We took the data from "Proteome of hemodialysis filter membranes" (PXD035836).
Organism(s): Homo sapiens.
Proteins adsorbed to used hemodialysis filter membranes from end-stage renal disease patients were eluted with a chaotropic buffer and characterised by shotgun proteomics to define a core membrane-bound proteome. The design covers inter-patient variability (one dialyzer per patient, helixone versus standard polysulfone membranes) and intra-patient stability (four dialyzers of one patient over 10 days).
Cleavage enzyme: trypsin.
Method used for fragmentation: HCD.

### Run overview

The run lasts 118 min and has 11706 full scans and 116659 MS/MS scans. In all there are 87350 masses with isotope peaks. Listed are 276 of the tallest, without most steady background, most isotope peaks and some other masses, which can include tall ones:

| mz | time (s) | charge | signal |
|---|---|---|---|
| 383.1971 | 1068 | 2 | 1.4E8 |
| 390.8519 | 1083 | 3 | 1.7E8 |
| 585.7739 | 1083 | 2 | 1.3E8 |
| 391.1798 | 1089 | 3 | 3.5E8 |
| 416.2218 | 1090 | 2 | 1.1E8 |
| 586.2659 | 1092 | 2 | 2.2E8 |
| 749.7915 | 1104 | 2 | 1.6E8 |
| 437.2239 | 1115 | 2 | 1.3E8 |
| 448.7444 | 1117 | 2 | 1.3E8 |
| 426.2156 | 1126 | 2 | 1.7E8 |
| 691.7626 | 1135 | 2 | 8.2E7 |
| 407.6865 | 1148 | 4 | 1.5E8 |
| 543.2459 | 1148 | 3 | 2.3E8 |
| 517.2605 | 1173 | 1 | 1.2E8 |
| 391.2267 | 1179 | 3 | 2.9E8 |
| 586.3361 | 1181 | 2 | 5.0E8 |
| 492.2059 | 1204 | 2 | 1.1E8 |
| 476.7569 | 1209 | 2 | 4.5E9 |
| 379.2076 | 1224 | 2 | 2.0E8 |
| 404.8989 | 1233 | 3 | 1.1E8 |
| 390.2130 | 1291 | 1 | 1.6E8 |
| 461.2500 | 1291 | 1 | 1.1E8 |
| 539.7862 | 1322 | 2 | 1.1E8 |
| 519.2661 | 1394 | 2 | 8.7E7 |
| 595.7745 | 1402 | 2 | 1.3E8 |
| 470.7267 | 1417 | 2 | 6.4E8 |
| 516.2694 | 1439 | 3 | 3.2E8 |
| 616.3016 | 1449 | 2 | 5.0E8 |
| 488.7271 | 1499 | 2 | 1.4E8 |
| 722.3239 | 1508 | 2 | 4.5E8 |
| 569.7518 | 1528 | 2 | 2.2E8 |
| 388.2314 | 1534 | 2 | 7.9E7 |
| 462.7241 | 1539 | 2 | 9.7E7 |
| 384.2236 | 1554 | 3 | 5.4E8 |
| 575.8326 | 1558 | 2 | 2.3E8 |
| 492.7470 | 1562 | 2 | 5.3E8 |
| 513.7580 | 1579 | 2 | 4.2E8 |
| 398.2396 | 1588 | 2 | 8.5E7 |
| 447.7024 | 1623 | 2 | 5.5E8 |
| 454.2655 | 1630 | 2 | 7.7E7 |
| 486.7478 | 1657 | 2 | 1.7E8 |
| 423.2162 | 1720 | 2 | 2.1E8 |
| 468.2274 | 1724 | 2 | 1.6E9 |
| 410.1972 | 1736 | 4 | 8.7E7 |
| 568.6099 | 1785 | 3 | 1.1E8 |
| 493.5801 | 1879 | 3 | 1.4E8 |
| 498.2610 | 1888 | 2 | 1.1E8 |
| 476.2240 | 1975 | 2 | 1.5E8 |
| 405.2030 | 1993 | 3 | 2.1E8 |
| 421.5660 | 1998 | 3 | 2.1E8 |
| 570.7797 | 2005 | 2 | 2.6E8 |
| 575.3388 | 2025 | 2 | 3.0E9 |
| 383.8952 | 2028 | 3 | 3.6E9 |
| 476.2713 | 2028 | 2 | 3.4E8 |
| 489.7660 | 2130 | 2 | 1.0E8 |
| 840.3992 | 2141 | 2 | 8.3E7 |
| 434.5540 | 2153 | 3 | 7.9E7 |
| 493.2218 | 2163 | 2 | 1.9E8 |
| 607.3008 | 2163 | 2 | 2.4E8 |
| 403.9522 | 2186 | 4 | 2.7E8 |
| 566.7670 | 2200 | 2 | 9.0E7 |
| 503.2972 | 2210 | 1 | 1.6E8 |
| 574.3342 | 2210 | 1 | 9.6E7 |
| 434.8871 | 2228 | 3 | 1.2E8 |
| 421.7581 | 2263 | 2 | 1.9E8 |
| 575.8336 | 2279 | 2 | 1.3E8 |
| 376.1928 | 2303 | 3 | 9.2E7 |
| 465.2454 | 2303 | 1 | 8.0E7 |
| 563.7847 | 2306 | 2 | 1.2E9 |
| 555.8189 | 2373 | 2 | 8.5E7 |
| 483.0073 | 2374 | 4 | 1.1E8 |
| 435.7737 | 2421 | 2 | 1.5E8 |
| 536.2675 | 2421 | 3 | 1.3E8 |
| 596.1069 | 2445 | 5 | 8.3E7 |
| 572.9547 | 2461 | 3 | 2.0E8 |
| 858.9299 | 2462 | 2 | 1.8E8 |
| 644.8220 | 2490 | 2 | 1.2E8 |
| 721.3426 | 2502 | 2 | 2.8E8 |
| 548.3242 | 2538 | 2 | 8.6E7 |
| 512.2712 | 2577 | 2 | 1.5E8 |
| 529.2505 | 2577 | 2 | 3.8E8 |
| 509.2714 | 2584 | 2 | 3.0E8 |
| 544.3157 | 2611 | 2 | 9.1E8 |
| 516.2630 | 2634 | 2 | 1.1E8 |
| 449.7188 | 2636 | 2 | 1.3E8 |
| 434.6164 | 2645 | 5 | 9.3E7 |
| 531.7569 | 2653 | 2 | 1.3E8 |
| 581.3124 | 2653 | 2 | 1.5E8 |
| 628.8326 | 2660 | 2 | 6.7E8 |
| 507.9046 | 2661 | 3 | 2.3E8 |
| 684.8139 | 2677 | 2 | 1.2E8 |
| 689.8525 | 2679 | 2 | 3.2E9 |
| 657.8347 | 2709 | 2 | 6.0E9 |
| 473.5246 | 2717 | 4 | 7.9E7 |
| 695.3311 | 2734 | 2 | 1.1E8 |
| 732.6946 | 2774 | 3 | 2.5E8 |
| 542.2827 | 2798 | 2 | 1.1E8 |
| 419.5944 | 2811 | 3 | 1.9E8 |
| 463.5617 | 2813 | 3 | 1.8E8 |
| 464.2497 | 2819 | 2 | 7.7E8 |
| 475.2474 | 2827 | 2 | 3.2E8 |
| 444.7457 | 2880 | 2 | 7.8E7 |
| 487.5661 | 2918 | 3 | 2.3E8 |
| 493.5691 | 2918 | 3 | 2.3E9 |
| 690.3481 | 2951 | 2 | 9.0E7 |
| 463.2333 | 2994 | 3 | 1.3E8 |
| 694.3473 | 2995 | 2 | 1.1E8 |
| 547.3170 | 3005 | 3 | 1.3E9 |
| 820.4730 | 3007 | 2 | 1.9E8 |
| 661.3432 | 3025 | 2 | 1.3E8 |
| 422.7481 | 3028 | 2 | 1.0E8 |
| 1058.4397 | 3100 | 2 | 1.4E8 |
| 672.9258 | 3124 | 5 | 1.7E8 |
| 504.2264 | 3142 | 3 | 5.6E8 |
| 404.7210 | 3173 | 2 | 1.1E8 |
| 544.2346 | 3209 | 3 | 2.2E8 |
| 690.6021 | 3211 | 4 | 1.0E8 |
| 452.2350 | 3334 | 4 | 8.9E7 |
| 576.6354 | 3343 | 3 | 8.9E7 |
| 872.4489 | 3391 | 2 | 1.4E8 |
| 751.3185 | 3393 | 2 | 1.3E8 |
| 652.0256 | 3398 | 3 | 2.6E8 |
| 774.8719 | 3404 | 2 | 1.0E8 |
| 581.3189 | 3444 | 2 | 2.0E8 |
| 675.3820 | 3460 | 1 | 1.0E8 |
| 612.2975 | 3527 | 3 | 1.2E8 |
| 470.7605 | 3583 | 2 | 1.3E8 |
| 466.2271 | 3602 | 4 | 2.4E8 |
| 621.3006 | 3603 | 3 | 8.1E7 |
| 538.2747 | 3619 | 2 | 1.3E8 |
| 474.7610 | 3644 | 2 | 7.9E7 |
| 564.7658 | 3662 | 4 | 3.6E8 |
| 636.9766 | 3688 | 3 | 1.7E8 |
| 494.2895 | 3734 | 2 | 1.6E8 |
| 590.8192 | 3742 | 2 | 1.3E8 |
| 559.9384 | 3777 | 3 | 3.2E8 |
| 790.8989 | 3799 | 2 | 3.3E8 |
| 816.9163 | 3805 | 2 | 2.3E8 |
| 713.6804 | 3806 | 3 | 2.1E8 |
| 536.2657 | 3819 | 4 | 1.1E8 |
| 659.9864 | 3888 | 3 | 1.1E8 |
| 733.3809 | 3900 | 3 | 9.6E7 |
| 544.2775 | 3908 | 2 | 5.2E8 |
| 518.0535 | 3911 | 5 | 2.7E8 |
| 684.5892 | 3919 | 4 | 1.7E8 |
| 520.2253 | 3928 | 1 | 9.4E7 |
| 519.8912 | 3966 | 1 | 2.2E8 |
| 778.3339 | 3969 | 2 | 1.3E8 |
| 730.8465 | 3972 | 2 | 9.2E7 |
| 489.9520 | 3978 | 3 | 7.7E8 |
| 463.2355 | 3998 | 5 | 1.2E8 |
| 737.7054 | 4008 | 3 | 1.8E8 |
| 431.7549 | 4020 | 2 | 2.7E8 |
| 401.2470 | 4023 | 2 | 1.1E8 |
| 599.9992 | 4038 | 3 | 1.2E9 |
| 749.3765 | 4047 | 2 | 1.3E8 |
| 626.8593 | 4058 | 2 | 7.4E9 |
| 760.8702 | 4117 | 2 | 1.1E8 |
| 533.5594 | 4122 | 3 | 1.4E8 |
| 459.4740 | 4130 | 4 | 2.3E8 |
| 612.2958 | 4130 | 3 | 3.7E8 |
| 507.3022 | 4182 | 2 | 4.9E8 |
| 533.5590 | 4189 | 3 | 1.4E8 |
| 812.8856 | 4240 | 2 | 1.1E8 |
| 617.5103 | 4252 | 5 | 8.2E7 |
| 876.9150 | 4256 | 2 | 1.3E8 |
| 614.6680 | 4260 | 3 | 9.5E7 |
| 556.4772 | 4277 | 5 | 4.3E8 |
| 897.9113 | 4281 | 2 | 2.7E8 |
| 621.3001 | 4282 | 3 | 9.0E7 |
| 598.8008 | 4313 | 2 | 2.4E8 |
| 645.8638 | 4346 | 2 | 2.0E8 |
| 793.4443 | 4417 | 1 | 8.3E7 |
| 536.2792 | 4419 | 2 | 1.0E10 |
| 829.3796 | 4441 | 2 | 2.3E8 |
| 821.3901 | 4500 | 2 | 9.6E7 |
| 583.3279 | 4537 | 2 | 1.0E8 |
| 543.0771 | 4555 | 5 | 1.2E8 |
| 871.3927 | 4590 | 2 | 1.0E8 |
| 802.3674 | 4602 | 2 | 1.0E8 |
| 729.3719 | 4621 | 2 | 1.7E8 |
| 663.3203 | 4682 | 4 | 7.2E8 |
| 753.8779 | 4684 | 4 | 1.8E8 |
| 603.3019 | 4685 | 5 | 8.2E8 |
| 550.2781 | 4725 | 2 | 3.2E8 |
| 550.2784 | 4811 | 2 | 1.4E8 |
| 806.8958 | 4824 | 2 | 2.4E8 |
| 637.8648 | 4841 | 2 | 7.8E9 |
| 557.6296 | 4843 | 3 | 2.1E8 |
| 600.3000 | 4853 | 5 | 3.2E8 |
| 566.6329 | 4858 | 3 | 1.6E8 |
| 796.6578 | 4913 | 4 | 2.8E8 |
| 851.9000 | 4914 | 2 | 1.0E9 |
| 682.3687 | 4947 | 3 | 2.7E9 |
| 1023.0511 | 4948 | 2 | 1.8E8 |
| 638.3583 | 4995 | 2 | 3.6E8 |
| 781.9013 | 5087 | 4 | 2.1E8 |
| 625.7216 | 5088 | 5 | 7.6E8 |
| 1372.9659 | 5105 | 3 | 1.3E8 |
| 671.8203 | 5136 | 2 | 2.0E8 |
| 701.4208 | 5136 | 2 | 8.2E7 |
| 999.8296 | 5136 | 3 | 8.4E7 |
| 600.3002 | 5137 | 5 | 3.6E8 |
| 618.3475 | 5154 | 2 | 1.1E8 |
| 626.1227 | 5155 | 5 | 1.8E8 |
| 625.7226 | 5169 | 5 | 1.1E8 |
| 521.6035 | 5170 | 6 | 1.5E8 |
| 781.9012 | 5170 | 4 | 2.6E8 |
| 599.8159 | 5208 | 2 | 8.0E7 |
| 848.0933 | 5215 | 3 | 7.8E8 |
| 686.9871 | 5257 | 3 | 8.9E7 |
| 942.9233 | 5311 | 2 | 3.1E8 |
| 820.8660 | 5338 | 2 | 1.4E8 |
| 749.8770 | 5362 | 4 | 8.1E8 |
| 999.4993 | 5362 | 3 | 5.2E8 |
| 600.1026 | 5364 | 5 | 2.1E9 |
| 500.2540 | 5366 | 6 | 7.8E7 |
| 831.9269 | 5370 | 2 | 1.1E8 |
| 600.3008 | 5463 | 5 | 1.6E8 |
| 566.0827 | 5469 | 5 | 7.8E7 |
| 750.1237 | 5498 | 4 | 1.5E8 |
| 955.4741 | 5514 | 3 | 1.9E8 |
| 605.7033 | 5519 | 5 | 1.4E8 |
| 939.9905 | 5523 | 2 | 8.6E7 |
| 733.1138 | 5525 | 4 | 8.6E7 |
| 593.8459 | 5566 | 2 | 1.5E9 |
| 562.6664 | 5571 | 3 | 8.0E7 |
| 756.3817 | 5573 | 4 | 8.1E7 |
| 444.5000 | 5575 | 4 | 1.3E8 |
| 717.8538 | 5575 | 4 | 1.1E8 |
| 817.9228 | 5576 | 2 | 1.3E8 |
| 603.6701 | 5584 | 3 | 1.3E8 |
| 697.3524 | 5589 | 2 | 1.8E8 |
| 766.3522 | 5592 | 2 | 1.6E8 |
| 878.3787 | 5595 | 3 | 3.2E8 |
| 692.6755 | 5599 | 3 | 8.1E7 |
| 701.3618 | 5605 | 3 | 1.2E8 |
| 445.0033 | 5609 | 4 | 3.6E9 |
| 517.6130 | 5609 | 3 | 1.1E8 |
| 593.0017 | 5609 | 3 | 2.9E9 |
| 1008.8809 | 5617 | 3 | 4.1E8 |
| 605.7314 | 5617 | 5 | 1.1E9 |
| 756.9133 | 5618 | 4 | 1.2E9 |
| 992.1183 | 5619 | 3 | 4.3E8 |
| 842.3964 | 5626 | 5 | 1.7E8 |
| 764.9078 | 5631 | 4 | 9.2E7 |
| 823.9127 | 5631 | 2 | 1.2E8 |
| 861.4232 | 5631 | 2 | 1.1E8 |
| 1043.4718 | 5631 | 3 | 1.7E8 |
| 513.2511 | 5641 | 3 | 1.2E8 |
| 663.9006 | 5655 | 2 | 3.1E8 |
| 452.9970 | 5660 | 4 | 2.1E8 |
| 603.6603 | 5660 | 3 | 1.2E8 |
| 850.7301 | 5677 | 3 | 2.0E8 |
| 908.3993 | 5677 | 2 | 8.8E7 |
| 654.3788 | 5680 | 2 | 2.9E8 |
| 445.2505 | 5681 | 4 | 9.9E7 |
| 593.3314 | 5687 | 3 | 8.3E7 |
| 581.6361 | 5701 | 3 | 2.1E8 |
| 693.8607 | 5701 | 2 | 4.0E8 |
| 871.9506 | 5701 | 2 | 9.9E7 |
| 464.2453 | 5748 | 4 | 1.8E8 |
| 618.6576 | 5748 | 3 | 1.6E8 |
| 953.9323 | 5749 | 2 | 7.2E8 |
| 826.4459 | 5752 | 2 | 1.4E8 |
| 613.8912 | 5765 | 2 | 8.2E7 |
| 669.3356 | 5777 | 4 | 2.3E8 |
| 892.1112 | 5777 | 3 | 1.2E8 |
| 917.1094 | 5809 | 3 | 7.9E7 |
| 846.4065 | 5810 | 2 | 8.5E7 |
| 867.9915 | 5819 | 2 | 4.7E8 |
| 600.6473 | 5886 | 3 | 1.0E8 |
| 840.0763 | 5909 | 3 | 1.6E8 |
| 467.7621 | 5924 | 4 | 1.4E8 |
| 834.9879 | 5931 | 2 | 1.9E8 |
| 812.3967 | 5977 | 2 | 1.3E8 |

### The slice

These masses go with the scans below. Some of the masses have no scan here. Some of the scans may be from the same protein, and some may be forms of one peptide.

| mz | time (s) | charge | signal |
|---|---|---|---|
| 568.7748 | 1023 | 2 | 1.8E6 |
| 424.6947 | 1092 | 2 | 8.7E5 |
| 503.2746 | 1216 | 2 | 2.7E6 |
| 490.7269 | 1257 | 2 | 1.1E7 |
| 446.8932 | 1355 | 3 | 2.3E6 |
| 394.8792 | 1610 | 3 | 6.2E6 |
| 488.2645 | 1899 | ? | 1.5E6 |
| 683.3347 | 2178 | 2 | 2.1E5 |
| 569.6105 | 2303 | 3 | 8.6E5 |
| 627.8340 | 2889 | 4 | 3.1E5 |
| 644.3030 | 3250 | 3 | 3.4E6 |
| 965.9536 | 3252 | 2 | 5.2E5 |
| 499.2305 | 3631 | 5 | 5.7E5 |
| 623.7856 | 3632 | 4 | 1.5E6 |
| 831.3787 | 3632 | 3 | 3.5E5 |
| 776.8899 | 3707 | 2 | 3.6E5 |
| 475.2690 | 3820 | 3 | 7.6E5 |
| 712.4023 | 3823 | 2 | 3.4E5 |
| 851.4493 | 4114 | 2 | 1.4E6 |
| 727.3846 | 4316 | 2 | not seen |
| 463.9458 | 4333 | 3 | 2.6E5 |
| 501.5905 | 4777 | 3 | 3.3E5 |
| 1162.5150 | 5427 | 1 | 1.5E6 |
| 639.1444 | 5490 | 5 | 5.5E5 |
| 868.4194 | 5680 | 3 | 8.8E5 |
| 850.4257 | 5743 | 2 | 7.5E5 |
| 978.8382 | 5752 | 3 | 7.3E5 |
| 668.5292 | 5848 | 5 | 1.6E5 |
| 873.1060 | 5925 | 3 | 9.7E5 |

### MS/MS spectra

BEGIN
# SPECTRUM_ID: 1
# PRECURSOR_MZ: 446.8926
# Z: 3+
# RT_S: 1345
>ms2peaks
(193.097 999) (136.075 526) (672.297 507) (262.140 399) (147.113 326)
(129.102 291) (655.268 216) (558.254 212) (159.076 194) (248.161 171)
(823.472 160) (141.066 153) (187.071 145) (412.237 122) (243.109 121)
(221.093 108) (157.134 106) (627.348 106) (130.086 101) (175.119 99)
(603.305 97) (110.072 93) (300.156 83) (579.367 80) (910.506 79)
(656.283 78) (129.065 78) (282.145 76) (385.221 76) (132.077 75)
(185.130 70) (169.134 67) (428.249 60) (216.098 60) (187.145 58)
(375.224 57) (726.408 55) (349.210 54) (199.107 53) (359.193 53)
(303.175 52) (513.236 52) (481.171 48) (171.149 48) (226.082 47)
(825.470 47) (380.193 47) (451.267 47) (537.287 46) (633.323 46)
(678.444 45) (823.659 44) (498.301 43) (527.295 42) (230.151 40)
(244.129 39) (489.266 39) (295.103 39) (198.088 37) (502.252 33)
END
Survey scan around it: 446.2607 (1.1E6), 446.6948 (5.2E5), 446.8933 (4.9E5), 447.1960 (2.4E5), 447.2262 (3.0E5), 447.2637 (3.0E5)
Peptide candidates:
1) GENQSPVELHTK (firm)
Identified fragments: imm. H at 110.072; y1-18 at 129.102; y1-17 at 130.086; y1 at 147.113; a2 at 159.076; b2 at 187.071; y2-18 at 230.151; y2 at 248.161; ELH internal at 380.193; y3 at 385.221; y7^2 at 412.237; y4 at 498.301; y5 at 627.348; y6 at 726.408; y7 at 823.472; y8 at 910.506

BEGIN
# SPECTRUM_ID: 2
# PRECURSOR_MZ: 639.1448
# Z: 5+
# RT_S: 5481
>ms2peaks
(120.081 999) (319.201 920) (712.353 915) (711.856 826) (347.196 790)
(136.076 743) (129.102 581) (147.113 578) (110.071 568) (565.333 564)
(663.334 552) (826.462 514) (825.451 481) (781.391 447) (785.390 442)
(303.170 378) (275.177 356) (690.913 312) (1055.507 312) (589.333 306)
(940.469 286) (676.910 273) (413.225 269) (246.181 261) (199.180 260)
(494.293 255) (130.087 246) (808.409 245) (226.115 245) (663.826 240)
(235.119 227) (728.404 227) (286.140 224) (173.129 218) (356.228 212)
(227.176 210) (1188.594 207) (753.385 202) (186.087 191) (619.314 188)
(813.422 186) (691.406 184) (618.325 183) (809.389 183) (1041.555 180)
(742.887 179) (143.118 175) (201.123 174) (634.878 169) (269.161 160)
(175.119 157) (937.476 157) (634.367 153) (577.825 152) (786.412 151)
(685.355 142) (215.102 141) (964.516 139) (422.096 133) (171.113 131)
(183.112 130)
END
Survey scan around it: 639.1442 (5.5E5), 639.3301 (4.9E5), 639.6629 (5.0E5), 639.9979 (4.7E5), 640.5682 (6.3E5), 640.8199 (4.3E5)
Peptide candidates:
1) KNIILEEGKEILVGDVGQTVDDPYATFVK as its M+1 isotope (good)
Identified fragments: imm. F at 120.081; y1-18 at 129.102; y1-17 at 130.087; imm. Y at 136.076; y1 at 147.113; TV-28 internal at 173.129; TV-18 internal at 183.112; GQ internal at 186.087; II-28 internal at 199.180; TV internal at 201.123; DV internal at 215.102; b2-17 at 226.115; II internal at 227.176; y2 at 246.181; b3 at 356.228; y7^2 at 413.225; y4 at 494.293; y5 at 565.333; b10^2 at 577.825; y11-18^2 at 619.314; b11^2 at 634.367; b12^2 at 690.913; y13-18^2 at 711.856; y13-17^2 at 712.353; y6 at 728.404; y7-17 at 808.409; y7 at 825.451; b15^2 at 826.462; y8 at 940.469; y9 at 1055.507

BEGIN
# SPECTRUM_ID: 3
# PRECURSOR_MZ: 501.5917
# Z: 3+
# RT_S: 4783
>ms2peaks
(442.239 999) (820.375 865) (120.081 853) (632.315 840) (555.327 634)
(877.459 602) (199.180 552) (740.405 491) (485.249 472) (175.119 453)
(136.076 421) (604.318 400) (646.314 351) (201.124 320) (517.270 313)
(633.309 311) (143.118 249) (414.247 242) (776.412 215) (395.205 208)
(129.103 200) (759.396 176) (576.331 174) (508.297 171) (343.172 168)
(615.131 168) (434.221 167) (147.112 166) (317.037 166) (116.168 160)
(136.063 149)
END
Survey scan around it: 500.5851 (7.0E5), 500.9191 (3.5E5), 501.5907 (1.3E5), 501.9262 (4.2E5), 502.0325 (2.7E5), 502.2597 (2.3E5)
Peptide candidates:
1) RDAVLQGMFYFR (firm)
Identified fragments: imm. F at 120.081; imm. Y at 136.076; y1 at 175.119; b3 at 343.172; a4 at 414.247; b4 at 442.239; y3 at 485.249; b5 at 555.327; y4 at 632.315; b7 at 740.405; y6 at 820.375

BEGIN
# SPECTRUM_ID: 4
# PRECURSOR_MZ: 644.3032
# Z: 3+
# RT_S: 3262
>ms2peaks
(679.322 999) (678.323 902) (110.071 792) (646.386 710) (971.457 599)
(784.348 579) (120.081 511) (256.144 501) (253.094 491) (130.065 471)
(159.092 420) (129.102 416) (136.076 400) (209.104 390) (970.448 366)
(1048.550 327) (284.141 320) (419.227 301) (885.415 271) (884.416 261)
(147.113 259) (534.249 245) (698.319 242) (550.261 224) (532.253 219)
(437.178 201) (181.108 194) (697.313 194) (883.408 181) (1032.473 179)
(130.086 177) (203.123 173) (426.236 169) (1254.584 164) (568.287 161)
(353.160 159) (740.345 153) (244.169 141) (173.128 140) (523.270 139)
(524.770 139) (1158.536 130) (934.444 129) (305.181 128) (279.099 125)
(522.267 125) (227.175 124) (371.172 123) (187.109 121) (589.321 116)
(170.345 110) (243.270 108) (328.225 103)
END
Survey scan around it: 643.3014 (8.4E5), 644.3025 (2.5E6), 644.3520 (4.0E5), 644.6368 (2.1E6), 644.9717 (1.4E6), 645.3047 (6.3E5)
Peptide candidates:
1) HDPSLQPWSVSYDGGSAK (firm)
Identified fragments: imm. H at 110.071; y1-18 at 129.102; y1-17 at 130.086; imm. Y at 136.076; y1 at 147.113; imm. W at 159.092; b2 at 253.094; y3 at 305.181; PWS-18 internal at 353.160; PWS internal at 371.172; y5 at 419.227; PSLQ internal at 426.236; b4 at 437.178; a5 at 522.267; b5-18 at 532.253; y6 at 534.249; b5 at 550.261; b6 at 678.323; y7 at 697.313; y8 at 784.348; y9 at 883.408; y10 at 970.448

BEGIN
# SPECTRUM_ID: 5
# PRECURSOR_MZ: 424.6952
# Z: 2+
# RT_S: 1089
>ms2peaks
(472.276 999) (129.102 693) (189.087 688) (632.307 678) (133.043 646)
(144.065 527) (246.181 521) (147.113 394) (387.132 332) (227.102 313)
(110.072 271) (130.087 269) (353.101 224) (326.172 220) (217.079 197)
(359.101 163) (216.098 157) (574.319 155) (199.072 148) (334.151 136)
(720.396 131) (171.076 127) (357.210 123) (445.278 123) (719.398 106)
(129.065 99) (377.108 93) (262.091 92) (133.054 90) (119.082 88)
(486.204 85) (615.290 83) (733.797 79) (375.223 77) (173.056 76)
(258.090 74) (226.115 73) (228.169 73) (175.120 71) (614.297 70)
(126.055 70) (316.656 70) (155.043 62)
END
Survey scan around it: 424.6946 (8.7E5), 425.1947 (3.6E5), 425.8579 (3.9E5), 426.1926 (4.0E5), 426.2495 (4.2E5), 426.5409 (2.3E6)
Peptide candidates: no confident match

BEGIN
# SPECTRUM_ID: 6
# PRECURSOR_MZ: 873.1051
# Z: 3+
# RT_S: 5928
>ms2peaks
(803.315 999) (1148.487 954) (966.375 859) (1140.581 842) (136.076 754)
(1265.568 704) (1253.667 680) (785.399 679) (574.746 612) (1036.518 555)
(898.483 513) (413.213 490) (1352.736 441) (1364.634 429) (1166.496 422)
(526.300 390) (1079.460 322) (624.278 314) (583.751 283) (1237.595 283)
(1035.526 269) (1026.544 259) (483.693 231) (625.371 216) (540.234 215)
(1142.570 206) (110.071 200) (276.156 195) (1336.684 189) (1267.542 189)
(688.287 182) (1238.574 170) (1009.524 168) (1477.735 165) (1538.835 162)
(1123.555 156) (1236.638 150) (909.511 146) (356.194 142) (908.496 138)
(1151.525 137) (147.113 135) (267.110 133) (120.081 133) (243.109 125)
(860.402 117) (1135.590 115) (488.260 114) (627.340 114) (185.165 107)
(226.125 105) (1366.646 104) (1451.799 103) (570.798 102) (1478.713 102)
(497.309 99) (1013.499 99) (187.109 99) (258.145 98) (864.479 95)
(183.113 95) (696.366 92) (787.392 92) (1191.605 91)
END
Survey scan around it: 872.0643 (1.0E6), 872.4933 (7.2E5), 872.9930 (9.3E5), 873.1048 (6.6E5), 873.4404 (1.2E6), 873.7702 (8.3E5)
Peptide candidates: no peptide assigned

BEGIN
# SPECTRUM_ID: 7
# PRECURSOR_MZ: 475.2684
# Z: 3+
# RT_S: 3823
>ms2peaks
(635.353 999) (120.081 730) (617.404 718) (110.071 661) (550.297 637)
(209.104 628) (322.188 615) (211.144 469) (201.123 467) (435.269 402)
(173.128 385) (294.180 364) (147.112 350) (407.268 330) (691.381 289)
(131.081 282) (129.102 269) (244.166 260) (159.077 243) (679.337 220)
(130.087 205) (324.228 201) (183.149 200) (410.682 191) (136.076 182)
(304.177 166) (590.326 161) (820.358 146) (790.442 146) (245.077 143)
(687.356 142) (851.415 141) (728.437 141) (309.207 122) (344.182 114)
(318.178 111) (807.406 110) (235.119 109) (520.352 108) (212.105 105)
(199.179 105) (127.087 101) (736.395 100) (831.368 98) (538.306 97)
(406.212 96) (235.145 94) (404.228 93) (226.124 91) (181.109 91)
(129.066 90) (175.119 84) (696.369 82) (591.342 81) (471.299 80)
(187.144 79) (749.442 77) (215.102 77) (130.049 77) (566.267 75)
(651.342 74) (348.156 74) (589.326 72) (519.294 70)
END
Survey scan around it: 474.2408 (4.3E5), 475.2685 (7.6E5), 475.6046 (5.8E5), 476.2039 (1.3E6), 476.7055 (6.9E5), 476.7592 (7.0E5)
Peptide candidates:
1) HAIIDEQPLIFK (firm)
Identified fragments: imm. H at 110.071; imm. F at 120.081; y1-18 at 129.102; y1-17 at 130.087; y1 at 147.112; a2 at 181.109; PL-28 internal at 183.149; b2 at 209.104; PL internal at 211.144; DE internal at 245.077; y2 at 294.180; b3-18 at 304.177; y5^2 at 309.207; b3 at 322.188; PLI internal at 324.228; y3 at 407.268; b4 at 435.269; PLIF internal at 471.299; y4 at 520.352; b5 at 550.297; y5 at 617.404; y11-17^2 at 635.353; b6 at 679.337; y6-17 at 728.437; b7 at 807.406

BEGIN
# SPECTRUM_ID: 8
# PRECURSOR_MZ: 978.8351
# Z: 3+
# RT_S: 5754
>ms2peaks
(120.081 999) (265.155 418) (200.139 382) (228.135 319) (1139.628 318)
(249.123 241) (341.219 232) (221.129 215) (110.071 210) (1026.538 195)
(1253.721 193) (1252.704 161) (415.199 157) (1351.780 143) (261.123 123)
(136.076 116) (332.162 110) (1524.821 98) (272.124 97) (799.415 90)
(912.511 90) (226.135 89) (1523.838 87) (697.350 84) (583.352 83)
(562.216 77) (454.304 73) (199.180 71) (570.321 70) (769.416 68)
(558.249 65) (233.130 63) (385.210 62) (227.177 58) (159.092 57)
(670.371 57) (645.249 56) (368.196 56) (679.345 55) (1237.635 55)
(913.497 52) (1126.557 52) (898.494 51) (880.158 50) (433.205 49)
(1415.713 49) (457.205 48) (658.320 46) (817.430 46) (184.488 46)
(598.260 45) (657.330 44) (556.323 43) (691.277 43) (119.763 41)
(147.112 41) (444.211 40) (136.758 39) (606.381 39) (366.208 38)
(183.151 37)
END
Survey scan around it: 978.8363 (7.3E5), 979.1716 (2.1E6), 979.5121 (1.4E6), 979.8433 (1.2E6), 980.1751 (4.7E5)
Peptide candidates:
1) NIILEEGKEILVGDVGQTVDDPYATFV (firm)
Identified fragments: imm. F at 120.081; imm. Y at 136.076; II-28 internal at 199.180; a2 at 200.139; TF-28 internal at 221.129; II internal at 227.177; b2 at 228.135; PY-28 internal at 233.130; TF internal at 249.123; PY internal at 261.123; y2 at 265.155; VGD internal at 272.124; PYA internal at 332.162; b3 at 341.219; y3 at 366.208; LVGD internal at 385.210; EEGK internal at 444.211; b4 at 454.304; b10^2 at 570.321; b5 at 583.352; y6-18 at 679.345; y6 at 697.350; b7 at 769.416; b9 at 1026.538; b10 at 1139.628; b11 at 1252.704; b12 at 1351.780; b14 at 1523.838

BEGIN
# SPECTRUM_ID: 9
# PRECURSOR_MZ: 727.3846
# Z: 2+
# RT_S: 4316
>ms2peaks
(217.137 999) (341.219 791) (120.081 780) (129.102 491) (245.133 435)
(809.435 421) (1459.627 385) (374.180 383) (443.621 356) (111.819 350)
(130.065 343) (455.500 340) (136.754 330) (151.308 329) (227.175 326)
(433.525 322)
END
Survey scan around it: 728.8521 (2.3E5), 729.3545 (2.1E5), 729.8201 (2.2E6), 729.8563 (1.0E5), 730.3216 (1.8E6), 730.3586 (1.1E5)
Peptide candidates:
1) MLELSAPELEPPK (good)
Identified fragments: y1-18 at 129.102; a2 at 217.137; b2 at 245.133; y3 at 341.219; b3 at 374.180; y7 at 809.435

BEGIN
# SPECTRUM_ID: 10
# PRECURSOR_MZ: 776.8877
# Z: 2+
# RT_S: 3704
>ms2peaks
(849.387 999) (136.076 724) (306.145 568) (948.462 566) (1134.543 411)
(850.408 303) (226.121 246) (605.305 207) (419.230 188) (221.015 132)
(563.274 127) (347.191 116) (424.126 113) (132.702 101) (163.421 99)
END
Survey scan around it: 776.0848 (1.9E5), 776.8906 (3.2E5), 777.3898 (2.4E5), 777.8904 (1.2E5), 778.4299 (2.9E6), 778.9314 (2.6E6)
Peptide candidates:
1) AAYLWVGTGASEAEK (good)
Identified fragments: imm. Y at 136.076; b3 at 306.145; y3 at 347.191; b4 at 419.230; y5 at 563.274; b5 at 605.305; y9 at 849.387; y10 at 948.462; y11 at 1134.543

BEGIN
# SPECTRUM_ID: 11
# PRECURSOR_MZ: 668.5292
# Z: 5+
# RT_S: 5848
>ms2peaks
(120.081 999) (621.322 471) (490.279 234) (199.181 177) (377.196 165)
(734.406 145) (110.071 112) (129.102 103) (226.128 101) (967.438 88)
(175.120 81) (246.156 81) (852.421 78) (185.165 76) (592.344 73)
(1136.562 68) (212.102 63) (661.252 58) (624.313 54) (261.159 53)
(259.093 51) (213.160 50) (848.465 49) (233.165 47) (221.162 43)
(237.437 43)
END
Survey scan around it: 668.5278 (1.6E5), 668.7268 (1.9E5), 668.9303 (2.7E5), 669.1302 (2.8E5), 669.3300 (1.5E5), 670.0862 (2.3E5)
Peptide candidates:
1) VIEHIMEDLDTNADKQLSFEEFIMLMAR (good)
Identified fragments: imm. H at 110.071; imm. F at 120.081; y1 at 175.120; a2 at 185.165; b2 at 213.160; FI-28 internal at 233.165; y2 at 246.156; EE internal at 259.093; FI internal at 261.159; y3 at 377.196; y4 at 490.279; b5 at 592.344; y5 at 621.322; y6 at 734.406; b7 at 852.421

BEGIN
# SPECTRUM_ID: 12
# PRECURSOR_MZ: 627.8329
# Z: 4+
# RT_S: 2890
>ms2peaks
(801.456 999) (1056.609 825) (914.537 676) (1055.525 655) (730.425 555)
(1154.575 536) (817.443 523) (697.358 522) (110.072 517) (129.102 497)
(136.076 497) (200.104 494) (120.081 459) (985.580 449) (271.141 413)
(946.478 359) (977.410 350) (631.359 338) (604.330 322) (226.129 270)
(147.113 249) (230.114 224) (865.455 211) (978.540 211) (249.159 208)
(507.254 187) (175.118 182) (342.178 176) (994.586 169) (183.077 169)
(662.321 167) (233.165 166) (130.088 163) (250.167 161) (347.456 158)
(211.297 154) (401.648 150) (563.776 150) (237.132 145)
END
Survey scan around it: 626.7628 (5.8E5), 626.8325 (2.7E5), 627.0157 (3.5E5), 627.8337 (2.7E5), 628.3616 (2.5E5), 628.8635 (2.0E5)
Peptide candidates:
1) SPRPTSAPAITQGQVAEGGVLDASAK (good)
Identified fragments: y1-18 at 129.102; y1-17 at 130.088; y1 at 147.113; y6 at 604.330; b7 at 697.358; y9 at 817.443; b9 at 865.455; y10 at 946.478; b10 at 978.540
Looks chimeric with: AQAALAVNISAAR, 2+, precursor 628.36. Ions: y1 at 175.118; b2 at 200.104; b3 at 271.141; b4 at 342.178; y7 at 730.425; y8 at 801.456; y9 at 914.537; y10 at 985.580; y11 at 1056.609

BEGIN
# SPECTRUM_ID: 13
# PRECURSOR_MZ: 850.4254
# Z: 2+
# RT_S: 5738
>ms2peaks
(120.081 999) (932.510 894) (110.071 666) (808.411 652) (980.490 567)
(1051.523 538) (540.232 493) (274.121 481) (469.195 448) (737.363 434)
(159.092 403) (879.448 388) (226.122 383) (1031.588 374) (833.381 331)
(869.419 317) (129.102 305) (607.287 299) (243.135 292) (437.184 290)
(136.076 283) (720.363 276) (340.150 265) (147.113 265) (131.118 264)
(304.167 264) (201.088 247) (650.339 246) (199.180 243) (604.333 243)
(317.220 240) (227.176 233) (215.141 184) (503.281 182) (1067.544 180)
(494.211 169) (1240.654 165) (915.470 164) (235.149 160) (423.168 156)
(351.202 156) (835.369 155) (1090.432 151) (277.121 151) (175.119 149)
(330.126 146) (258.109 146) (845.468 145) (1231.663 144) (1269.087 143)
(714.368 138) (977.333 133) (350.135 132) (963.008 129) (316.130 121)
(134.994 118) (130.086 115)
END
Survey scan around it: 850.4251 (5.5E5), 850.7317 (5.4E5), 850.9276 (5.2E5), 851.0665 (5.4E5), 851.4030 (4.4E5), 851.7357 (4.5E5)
Peptide candidates:
1) [-17.0265]-QDLEAEVSQLTGEVAK (firm)
Identified fragments: y1-18 at 129.102; y1-17 at 130.086; y1 at 147.113; y3 at 317.220; b3 at 340.150; b4 at 469.195; y5 at 503.281; b5 at 540.232; y6 at 604.333; y8 at 845.468; y9-17 at 915.470; y9 at 932.510; y10 at 1031.588; y12 at 1231.663
Looks chimeric with: LC[+57.0215]YVALDFEQEMATAASSSSLEK, 3+, precursor 850.73. Ions: b2 at 274.121; b3 at 437.184; y6 at 650.339; y8 at 808.411; y9 at 879.448; y10 at 980.490

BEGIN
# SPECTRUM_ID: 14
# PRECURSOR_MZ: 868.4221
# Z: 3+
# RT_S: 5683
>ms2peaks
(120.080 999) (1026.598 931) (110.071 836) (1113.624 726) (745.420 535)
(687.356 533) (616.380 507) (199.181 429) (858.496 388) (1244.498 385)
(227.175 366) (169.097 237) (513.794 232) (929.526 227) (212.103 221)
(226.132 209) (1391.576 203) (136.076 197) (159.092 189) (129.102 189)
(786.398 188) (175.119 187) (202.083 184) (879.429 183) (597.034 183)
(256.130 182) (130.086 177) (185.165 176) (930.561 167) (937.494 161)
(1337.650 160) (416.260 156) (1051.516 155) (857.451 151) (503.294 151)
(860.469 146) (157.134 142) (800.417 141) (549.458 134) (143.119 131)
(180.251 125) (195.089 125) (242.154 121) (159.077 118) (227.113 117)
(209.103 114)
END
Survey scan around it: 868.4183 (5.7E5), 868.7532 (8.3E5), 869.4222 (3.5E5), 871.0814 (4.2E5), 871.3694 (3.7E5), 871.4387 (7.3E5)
Peptide candidates:
1) GQGDLELEDGDDFVSPALELSGALR (good)
Identified fragments: imm. F at 120.080; PA internal at 169.097; y1 at 175.119; SPA internal at 256.130; y4 at 416.260; y5 at 503.294; y10^2 at 513.794; y6 at 616.380; y7 at 745.420; y15-18^2 at 786.398; y8 at 858.496; y9 at 929.526; y10 at 1026.598; y11 at 1113.624; b12 at 1244.498; b13 at 1391.576

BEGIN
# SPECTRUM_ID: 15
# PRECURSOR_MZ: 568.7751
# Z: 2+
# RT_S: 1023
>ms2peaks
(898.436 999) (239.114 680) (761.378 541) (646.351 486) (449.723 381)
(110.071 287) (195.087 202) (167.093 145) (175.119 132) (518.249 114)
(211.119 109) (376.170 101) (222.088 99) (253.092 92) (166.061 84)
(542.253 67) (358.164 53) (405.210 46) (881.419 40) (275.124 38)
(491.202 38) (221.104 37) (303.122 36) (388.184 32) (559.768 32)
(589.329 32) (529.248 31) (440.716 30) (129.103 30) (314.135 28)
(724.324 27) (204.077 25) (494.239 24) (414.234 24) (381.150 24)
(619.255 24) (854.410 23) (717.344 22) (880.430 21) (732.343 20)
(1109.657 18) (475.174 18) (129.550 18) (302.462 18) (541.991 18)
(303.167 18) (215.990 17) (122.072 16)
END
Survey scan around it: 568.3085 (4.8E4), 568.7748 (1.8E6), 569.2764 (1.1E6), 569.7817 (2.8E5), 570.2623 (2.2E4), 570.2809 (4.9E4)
Peptide candidates:
1) THHDGAITER (firm)
Identified fragments: imm. H at 110.071; y1 at 175.119; a2 at 211.119; b2-18 at 221.104; b2 at 239.114; HD internal at 253.092; HH internal at 275.124; b3-18 at 358.164; b3 at 376.170; HDGA internal at 381.150; y3-17 at 388.184; y3 at 405.210; y8-18^2 at 440.716; y8^2 at 449.723; b4 at 491.202; y9^2 at 518.249; precursor-18^2 at 559.768; y5 at 589.329; b6 at 619.255; y6 at 646.351; b7 at 732.343; y7 at 761.378; y8-18 at 880.430; y8-17 at 881.419; y8 at 898.436

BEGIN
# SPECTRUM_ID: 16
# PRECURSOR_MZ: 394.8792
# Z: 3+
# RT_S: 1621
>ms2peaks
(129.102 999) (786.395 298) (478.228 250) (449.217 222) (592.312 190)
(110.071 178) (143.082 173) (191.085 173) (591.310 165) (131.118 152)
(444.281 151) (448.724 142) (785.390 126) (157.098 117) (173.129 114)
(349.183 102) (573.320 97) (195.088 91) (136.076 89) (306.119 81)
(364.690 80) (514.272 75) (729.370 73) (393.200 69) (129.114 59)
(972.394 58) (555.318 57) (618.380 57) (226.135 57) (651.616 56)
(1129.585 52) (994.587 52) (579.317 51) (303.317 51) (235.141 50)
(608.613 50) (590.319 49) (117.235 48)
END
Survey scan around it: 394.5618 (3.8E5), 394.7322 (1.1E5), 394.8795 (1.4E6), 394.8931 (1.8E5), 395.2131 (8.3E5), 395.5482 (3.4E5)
Peptide candidates:
1) GVLQGHLESSR (firm)
Identified fragments: imm. H at 110.071; a2 at 129.102; imm. R at 129.114; b2 at 157.098; GH internal at 195.088; y3 at 349.183; y6^2 at 364.690; y7^2 at 393.200; y4 at 478.228; y5 at 591.310; y7 at 785.390

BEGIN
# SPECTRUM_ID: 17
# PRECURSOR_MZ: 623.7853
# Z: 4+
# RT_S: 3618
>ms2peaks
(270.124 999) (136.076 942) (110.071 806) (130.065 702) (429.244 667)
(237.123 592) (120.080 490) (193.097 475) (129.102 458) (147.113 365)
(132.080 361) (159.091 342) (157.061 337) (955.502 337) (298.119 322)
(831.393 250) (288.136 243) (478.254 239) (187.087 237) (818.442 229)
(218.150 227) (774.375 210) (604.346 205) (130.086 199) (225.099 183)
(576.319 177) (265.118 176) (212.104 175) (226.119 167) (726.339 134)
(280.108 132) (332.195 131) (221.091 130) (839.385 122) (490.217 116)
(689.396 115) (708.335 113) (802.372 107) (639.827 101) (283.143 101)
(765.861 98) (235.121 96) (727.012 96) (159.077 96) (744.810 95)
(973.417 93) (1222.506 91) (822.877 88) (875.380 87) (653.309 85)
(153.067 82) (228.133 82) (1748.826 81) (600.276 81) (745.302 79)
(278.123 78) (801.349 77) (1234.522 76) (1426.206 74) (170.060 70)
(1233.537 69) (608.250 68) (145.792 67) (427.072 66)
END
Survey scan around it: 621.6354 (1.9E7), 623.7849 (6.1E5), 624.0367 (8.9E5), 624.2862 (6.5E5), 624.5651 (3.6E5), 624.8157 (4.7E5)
Peptide candidates:
1) EWGYASHNGPDHWHELFPNAK (firm)
Identified fragments: imm. H at 110.071; imm. F at 120.080; y1-18 at 129.102; y1-17 at 130.086; imm. Y at 136.076; y1 at 147.113; AS internal at 159.077; imm. W at 159.091; GY-28 internal at 193.097; PN internal at 212.104; y2 at 218.150; GY internal at 221.091; SH internal at 225.099; PNA internal at 283.143; a2 at 288.136; b2-18 at 298.119; y3 at 332.195; y4 at 429.244; y8^2 at 478.254; y5 at 576.319; y15^3 at 600.276; y10^2 at 639.827; y6 at 689.396; y19^3 at 726.339; y13-17^2 at 765.861; y13^2 at 774.375; y7 at 818.442; y14-17^2 at 822.877; y14^2 at 831.393; y8 at 955.502

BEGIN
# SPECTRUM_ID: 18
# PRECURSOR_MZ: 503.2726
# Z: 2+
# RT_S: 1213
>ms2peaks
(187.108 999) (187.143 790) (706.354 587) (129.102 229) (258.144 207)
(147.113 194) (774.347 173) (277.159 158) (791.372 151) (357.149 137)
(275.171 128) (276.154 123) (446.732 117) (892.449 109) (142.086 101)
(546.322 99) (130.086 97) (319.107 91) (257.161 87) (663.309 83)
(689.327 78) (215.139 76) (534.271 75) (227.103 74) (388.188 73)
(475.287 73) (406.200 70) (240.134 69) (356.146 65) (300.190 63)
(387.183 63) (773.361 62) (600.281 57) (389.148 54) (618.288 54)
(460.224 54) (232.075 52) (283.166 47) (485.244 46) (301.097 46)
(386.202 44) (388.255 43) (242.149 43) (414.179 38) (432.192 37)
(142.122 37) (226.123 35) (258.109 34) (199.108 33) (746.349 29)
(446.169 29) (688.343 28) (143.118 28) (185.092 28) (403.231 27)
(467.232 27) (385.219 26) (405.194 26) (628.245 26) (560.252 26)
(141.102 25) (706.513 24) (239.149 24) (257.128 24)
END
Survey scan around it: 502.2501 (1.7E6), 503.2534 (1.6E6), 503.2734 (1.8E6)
Peptide candidates:
1) LVSC[+57.0215]TLGQK (tentative)
2) LVSC[+57.0215]TGLQK (speculative)
The order of two neighbouring residues is in doubt.
Identified fragments under the best match: y1-18 at 129.102; y1-17 at 130.086; y1 at 147.113; y2-18 at 257.161; y2-17 at 258.144; y2 at 275.171; b3 at 300.190; y7-18^2 at 388.188; C[+57.0215]TLG internal at 432.192; y8^2 at 446.732; b4 at 460.224; y5 at 546.322; y6-18 at 688.343; y6-17 at 689.327; y6 at 706.354; y8 at 892.449

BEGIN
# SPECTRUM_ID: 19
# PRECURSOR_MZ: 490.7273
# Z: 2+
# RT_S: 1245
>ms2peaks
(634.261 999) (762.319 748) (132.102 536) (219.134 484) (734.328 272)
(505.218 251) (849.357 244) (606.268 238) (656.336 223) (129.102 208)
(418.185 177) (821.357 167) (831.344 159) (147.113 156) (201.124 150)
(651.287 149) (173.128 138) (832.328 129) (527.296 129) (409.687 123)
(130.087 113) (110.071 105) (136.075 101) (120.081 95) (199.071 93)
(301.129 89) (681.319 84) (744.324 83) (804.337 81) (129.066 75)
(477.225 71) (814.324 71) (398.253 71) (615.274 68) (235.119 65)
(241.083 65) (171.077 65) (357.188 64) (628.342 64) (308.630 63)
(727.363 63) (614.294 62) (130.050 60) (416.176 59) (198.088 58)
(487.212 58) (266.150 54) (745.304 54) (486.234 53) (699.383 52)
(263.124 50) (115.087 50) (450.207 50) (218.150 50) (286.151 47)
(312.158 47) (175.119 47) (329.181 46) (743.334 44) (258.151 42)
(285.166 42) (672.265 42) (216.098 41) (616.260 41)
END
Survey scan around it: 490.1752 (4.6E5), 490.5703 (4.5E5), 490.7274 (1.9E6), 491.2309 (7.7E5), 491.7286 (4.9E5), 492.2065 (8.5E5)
Peptide candidates:
1) RTC[+57.0215]SEQSL (firm)
Identified fragments: y1 at 132.102; QS-18 internal at 198.088; y2-18 at 201.124; QS internal at 216.098; y2 at 219.134; b5-18^2 at 308.630; y3-18 at 329.181; b7-18^2 at 416.176; b3 at 418.185; a4 at 477.225; b4-18 at 487.212; b4 at 505.218; a5 at 606.268; b5 at 634.261; a6 at 734.328; b6 at 762.319; a7 at 821.357; b7-18 at 831.344; b7-17 at 832.328; b7 at 849.357

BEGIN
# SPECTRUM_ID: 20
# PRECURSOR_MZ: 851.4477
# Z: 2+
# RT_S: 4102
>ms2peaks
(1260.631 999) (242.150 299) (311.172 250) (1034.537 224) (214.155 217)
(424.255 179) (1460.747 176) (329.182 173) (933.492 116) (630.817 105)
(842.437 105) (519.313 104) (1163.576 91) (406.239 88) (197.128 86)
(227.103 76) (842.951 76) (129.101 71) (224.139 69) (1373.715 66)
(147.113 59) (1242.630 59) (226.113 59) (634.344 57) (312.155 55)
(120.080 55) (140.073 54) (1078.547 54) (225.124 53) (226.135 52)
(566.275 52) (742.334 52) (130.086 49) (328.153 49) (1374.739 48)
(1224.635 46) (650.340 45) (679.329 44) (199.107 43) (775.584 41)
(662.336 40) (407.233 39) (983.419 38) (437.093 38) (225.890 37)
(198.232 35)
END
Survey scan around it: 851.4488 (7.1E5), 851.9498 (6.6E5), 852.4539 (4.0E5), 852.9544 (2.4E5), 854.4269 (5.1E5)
Peptide candidates:
1) QLSLPETGELDSATLK (firm)
Identified fragments: y1-18 at 129.101; y1-17 at 130.086; y1 at 147.113; PE-28 internal at 199.107; a2 at 214.155; b2-18 at 224.139; b2-17 at 225.124; PE internal at 227.103; b2 at 242.150; b3-18 at 311.172; b3-17 at 312.155; PET internal at 328.153; b3 at 329.182; b4-18 at 424.255; y5 at 519.313; y12^2 at 630.817; y6 at 634.344; precursor-18^2 at 842.437; y9 at 933.492; y10 at 1034.537; y11 at 1163.576; y12-18 at 1242.630; y12 at 1260.631; y13 at 1373.715; y14 at 1460.747

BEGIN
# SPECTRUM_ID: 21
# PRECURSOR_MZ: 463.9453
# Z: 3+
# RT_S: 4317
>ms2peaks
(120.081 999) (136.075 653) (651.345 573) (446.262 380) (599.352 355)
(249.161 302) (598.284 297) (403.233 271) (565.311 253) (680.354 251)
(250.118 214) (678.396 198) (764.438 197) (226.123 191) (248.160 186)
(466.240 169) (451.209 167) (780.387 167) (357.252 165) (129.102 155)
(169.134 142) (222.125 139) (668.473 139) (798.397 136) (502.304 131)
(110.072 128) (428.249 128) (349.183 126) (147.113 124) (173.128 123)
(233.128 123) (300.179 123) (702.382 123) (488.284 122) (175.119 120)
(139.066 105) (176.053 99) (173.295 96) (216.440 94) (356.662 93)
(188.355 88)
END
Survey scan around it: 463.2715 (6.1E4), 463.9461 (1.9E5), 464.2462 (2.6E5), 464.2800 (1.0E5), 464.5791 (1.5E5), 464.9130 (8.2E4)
Peptide candidates:
1) SLQHVLLPVLDR (firm)
Identified fragments: imm. H at 110.072; a2 at 173.128; y1 at 175.119; y5^2 at 300.179; y3 at 403.233; b4 at 466.240; y4 at 502.304; b5 at 565.311; y5 at 599.352; b6 at 678.396

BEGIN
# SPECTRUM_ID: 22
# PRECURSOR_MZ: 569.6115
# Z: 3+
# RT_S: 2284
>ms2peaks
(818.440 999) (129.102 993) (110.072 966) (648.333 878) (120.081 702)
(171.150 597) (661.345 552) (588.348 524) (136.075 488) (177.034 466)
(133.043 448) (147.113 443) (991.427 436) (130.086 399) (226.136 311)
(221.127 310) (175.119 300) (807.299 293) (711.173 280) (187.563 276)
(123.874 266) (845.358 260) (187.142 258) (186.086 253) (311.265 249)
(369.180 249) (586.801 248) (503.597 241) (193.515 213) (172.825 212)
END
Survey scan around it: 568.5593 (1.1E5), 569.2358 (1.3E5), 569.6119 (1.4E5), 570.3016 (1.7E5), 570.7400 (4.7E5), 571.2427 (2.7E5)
Peptide candidates: none found

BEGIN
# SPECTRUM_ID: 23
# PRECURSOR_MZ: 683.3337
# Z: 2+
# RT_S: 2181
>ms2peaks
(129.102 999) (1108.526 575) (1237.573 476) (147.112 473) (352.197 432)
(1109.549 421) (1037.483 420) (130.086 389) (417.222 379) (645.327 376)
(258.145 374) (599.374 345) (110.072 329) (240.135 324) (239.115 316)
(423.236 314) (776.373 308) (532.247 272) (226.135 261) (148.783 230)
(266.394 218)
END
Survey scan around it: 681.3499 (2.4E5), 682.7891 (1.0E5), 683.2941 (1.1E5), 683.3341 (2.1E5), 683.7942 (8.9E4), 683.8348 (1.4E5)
Peptide candidates:
1) KEAFNMIDQNR (firm)
Identified fragments: b2-18 at 240.135; b2 at 258.145; y3 at 417.222; y4 at 532.247; y5 at 645.327; y6 at 776.373; y8 at 1037.483; y9 at 1108.526; y10 at 1237.573

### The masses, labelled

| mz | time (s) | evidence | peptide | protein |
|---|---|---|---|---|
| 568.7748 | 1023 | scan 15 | THHDGAITER | CFD |
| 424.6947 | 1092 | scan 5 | unassigned | - |
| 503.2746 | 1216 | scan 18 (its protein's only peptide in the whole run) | LVSC[+57.0215]TLGQK (uncertain) | MROH2B, if the peptide is right (rests on one peptide) |
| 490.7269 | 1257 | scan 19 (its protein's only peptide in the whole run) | RTC[+57.0215]SEQSL | MASP2 (rests on one peptide) |
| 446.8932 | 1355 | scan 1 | GENQSPVELHTK | CA3 |
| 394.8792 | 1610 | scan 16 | GVLQGHLESSR | GP1BA |
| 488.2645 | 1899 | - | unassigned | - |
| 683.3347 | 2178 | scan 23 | KEAFNMIDQNR | MYL9 (or a close relative) |
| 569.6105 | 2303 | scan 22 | unassigned | - |
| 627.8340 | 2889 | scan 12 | SPRPTSAPAITQGQVAEGGVLDASAK | EPB41 |
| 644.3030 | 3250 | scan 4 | HDPSLQPWSVSYDGGSAK | CA3 |
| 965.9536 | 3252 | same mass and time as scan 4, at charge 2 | HDPSLQPWSVSYDGGSAK | CA3 |
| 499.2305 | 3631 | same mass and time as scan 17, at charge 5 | EWGYASHNGPDHWHELFPNAK | CA3 |
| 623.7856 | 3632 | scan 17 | EWGYASHNGPDHWHELFPNAK | CA3 |
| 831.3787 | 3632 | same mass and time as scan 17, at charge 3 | EWGYASHNGPDHWHELFPNAK | CA3 |
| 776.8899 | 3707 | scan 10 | AAYLWVGTGASEAEK | GSN |
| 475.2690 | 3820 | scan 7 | HAIIDEQPLIFK | LIMS1 (or a close relative) |
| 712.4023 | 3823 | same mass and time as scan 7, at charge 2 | HAIIDEQPLIFK | LIMS1 (or a close relative) |
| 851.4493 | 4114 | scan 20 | QLSLPETGELDSATLK | MMP9 |
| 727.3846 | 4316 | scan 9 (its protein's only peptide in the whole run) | MLELSAPELEPPK | PCSK6 (rests on one peptide) |
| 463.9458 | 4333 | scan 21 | SLQHVLLPVLDR | CFD |
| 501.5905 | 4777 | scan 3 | RDAVLQGMFYFR | GCLC |
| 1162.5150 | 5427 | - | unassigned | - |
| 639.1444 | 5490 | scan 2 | KNIILEEGKEILVGDVGQTVDDPYATFVK as its M+1 isotope | CFL1 |
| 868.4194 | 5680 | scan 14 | GQGDLELEDGDDFVSPALELSGALR | NID1 |
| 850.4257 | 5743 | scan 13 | [-17.0265]-QDLEAEVSQLTGEVAK | DIAPH1 |
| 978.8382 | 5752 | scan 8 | NIILEEGKEILVGDVGQTVDDPYATFV | CFL1 |
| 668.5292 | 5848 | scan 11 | VIEHIMEDLDTNADKQLSFEEFIMLMAR | S100A9 |
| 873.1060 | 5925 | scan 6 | unassigned | - |

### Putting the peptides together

- Scans 1, 4 and 17: 3 peptides of Carbonic anhydrase 3 (CA3, P07451). These scans cover residues 4-36 and 40-57 of its 260 residues.
- Scans 2 and 8: 2 peptides of Cofilin-1 (CFL1, P23528). These scans cover residues 45-73 of its 166 residues.
- Scans 15 and 21: 2 peptides of Complement factor D (CFD, P00746). These scans cover residues 165-176 and 183-192 of its 253 residues.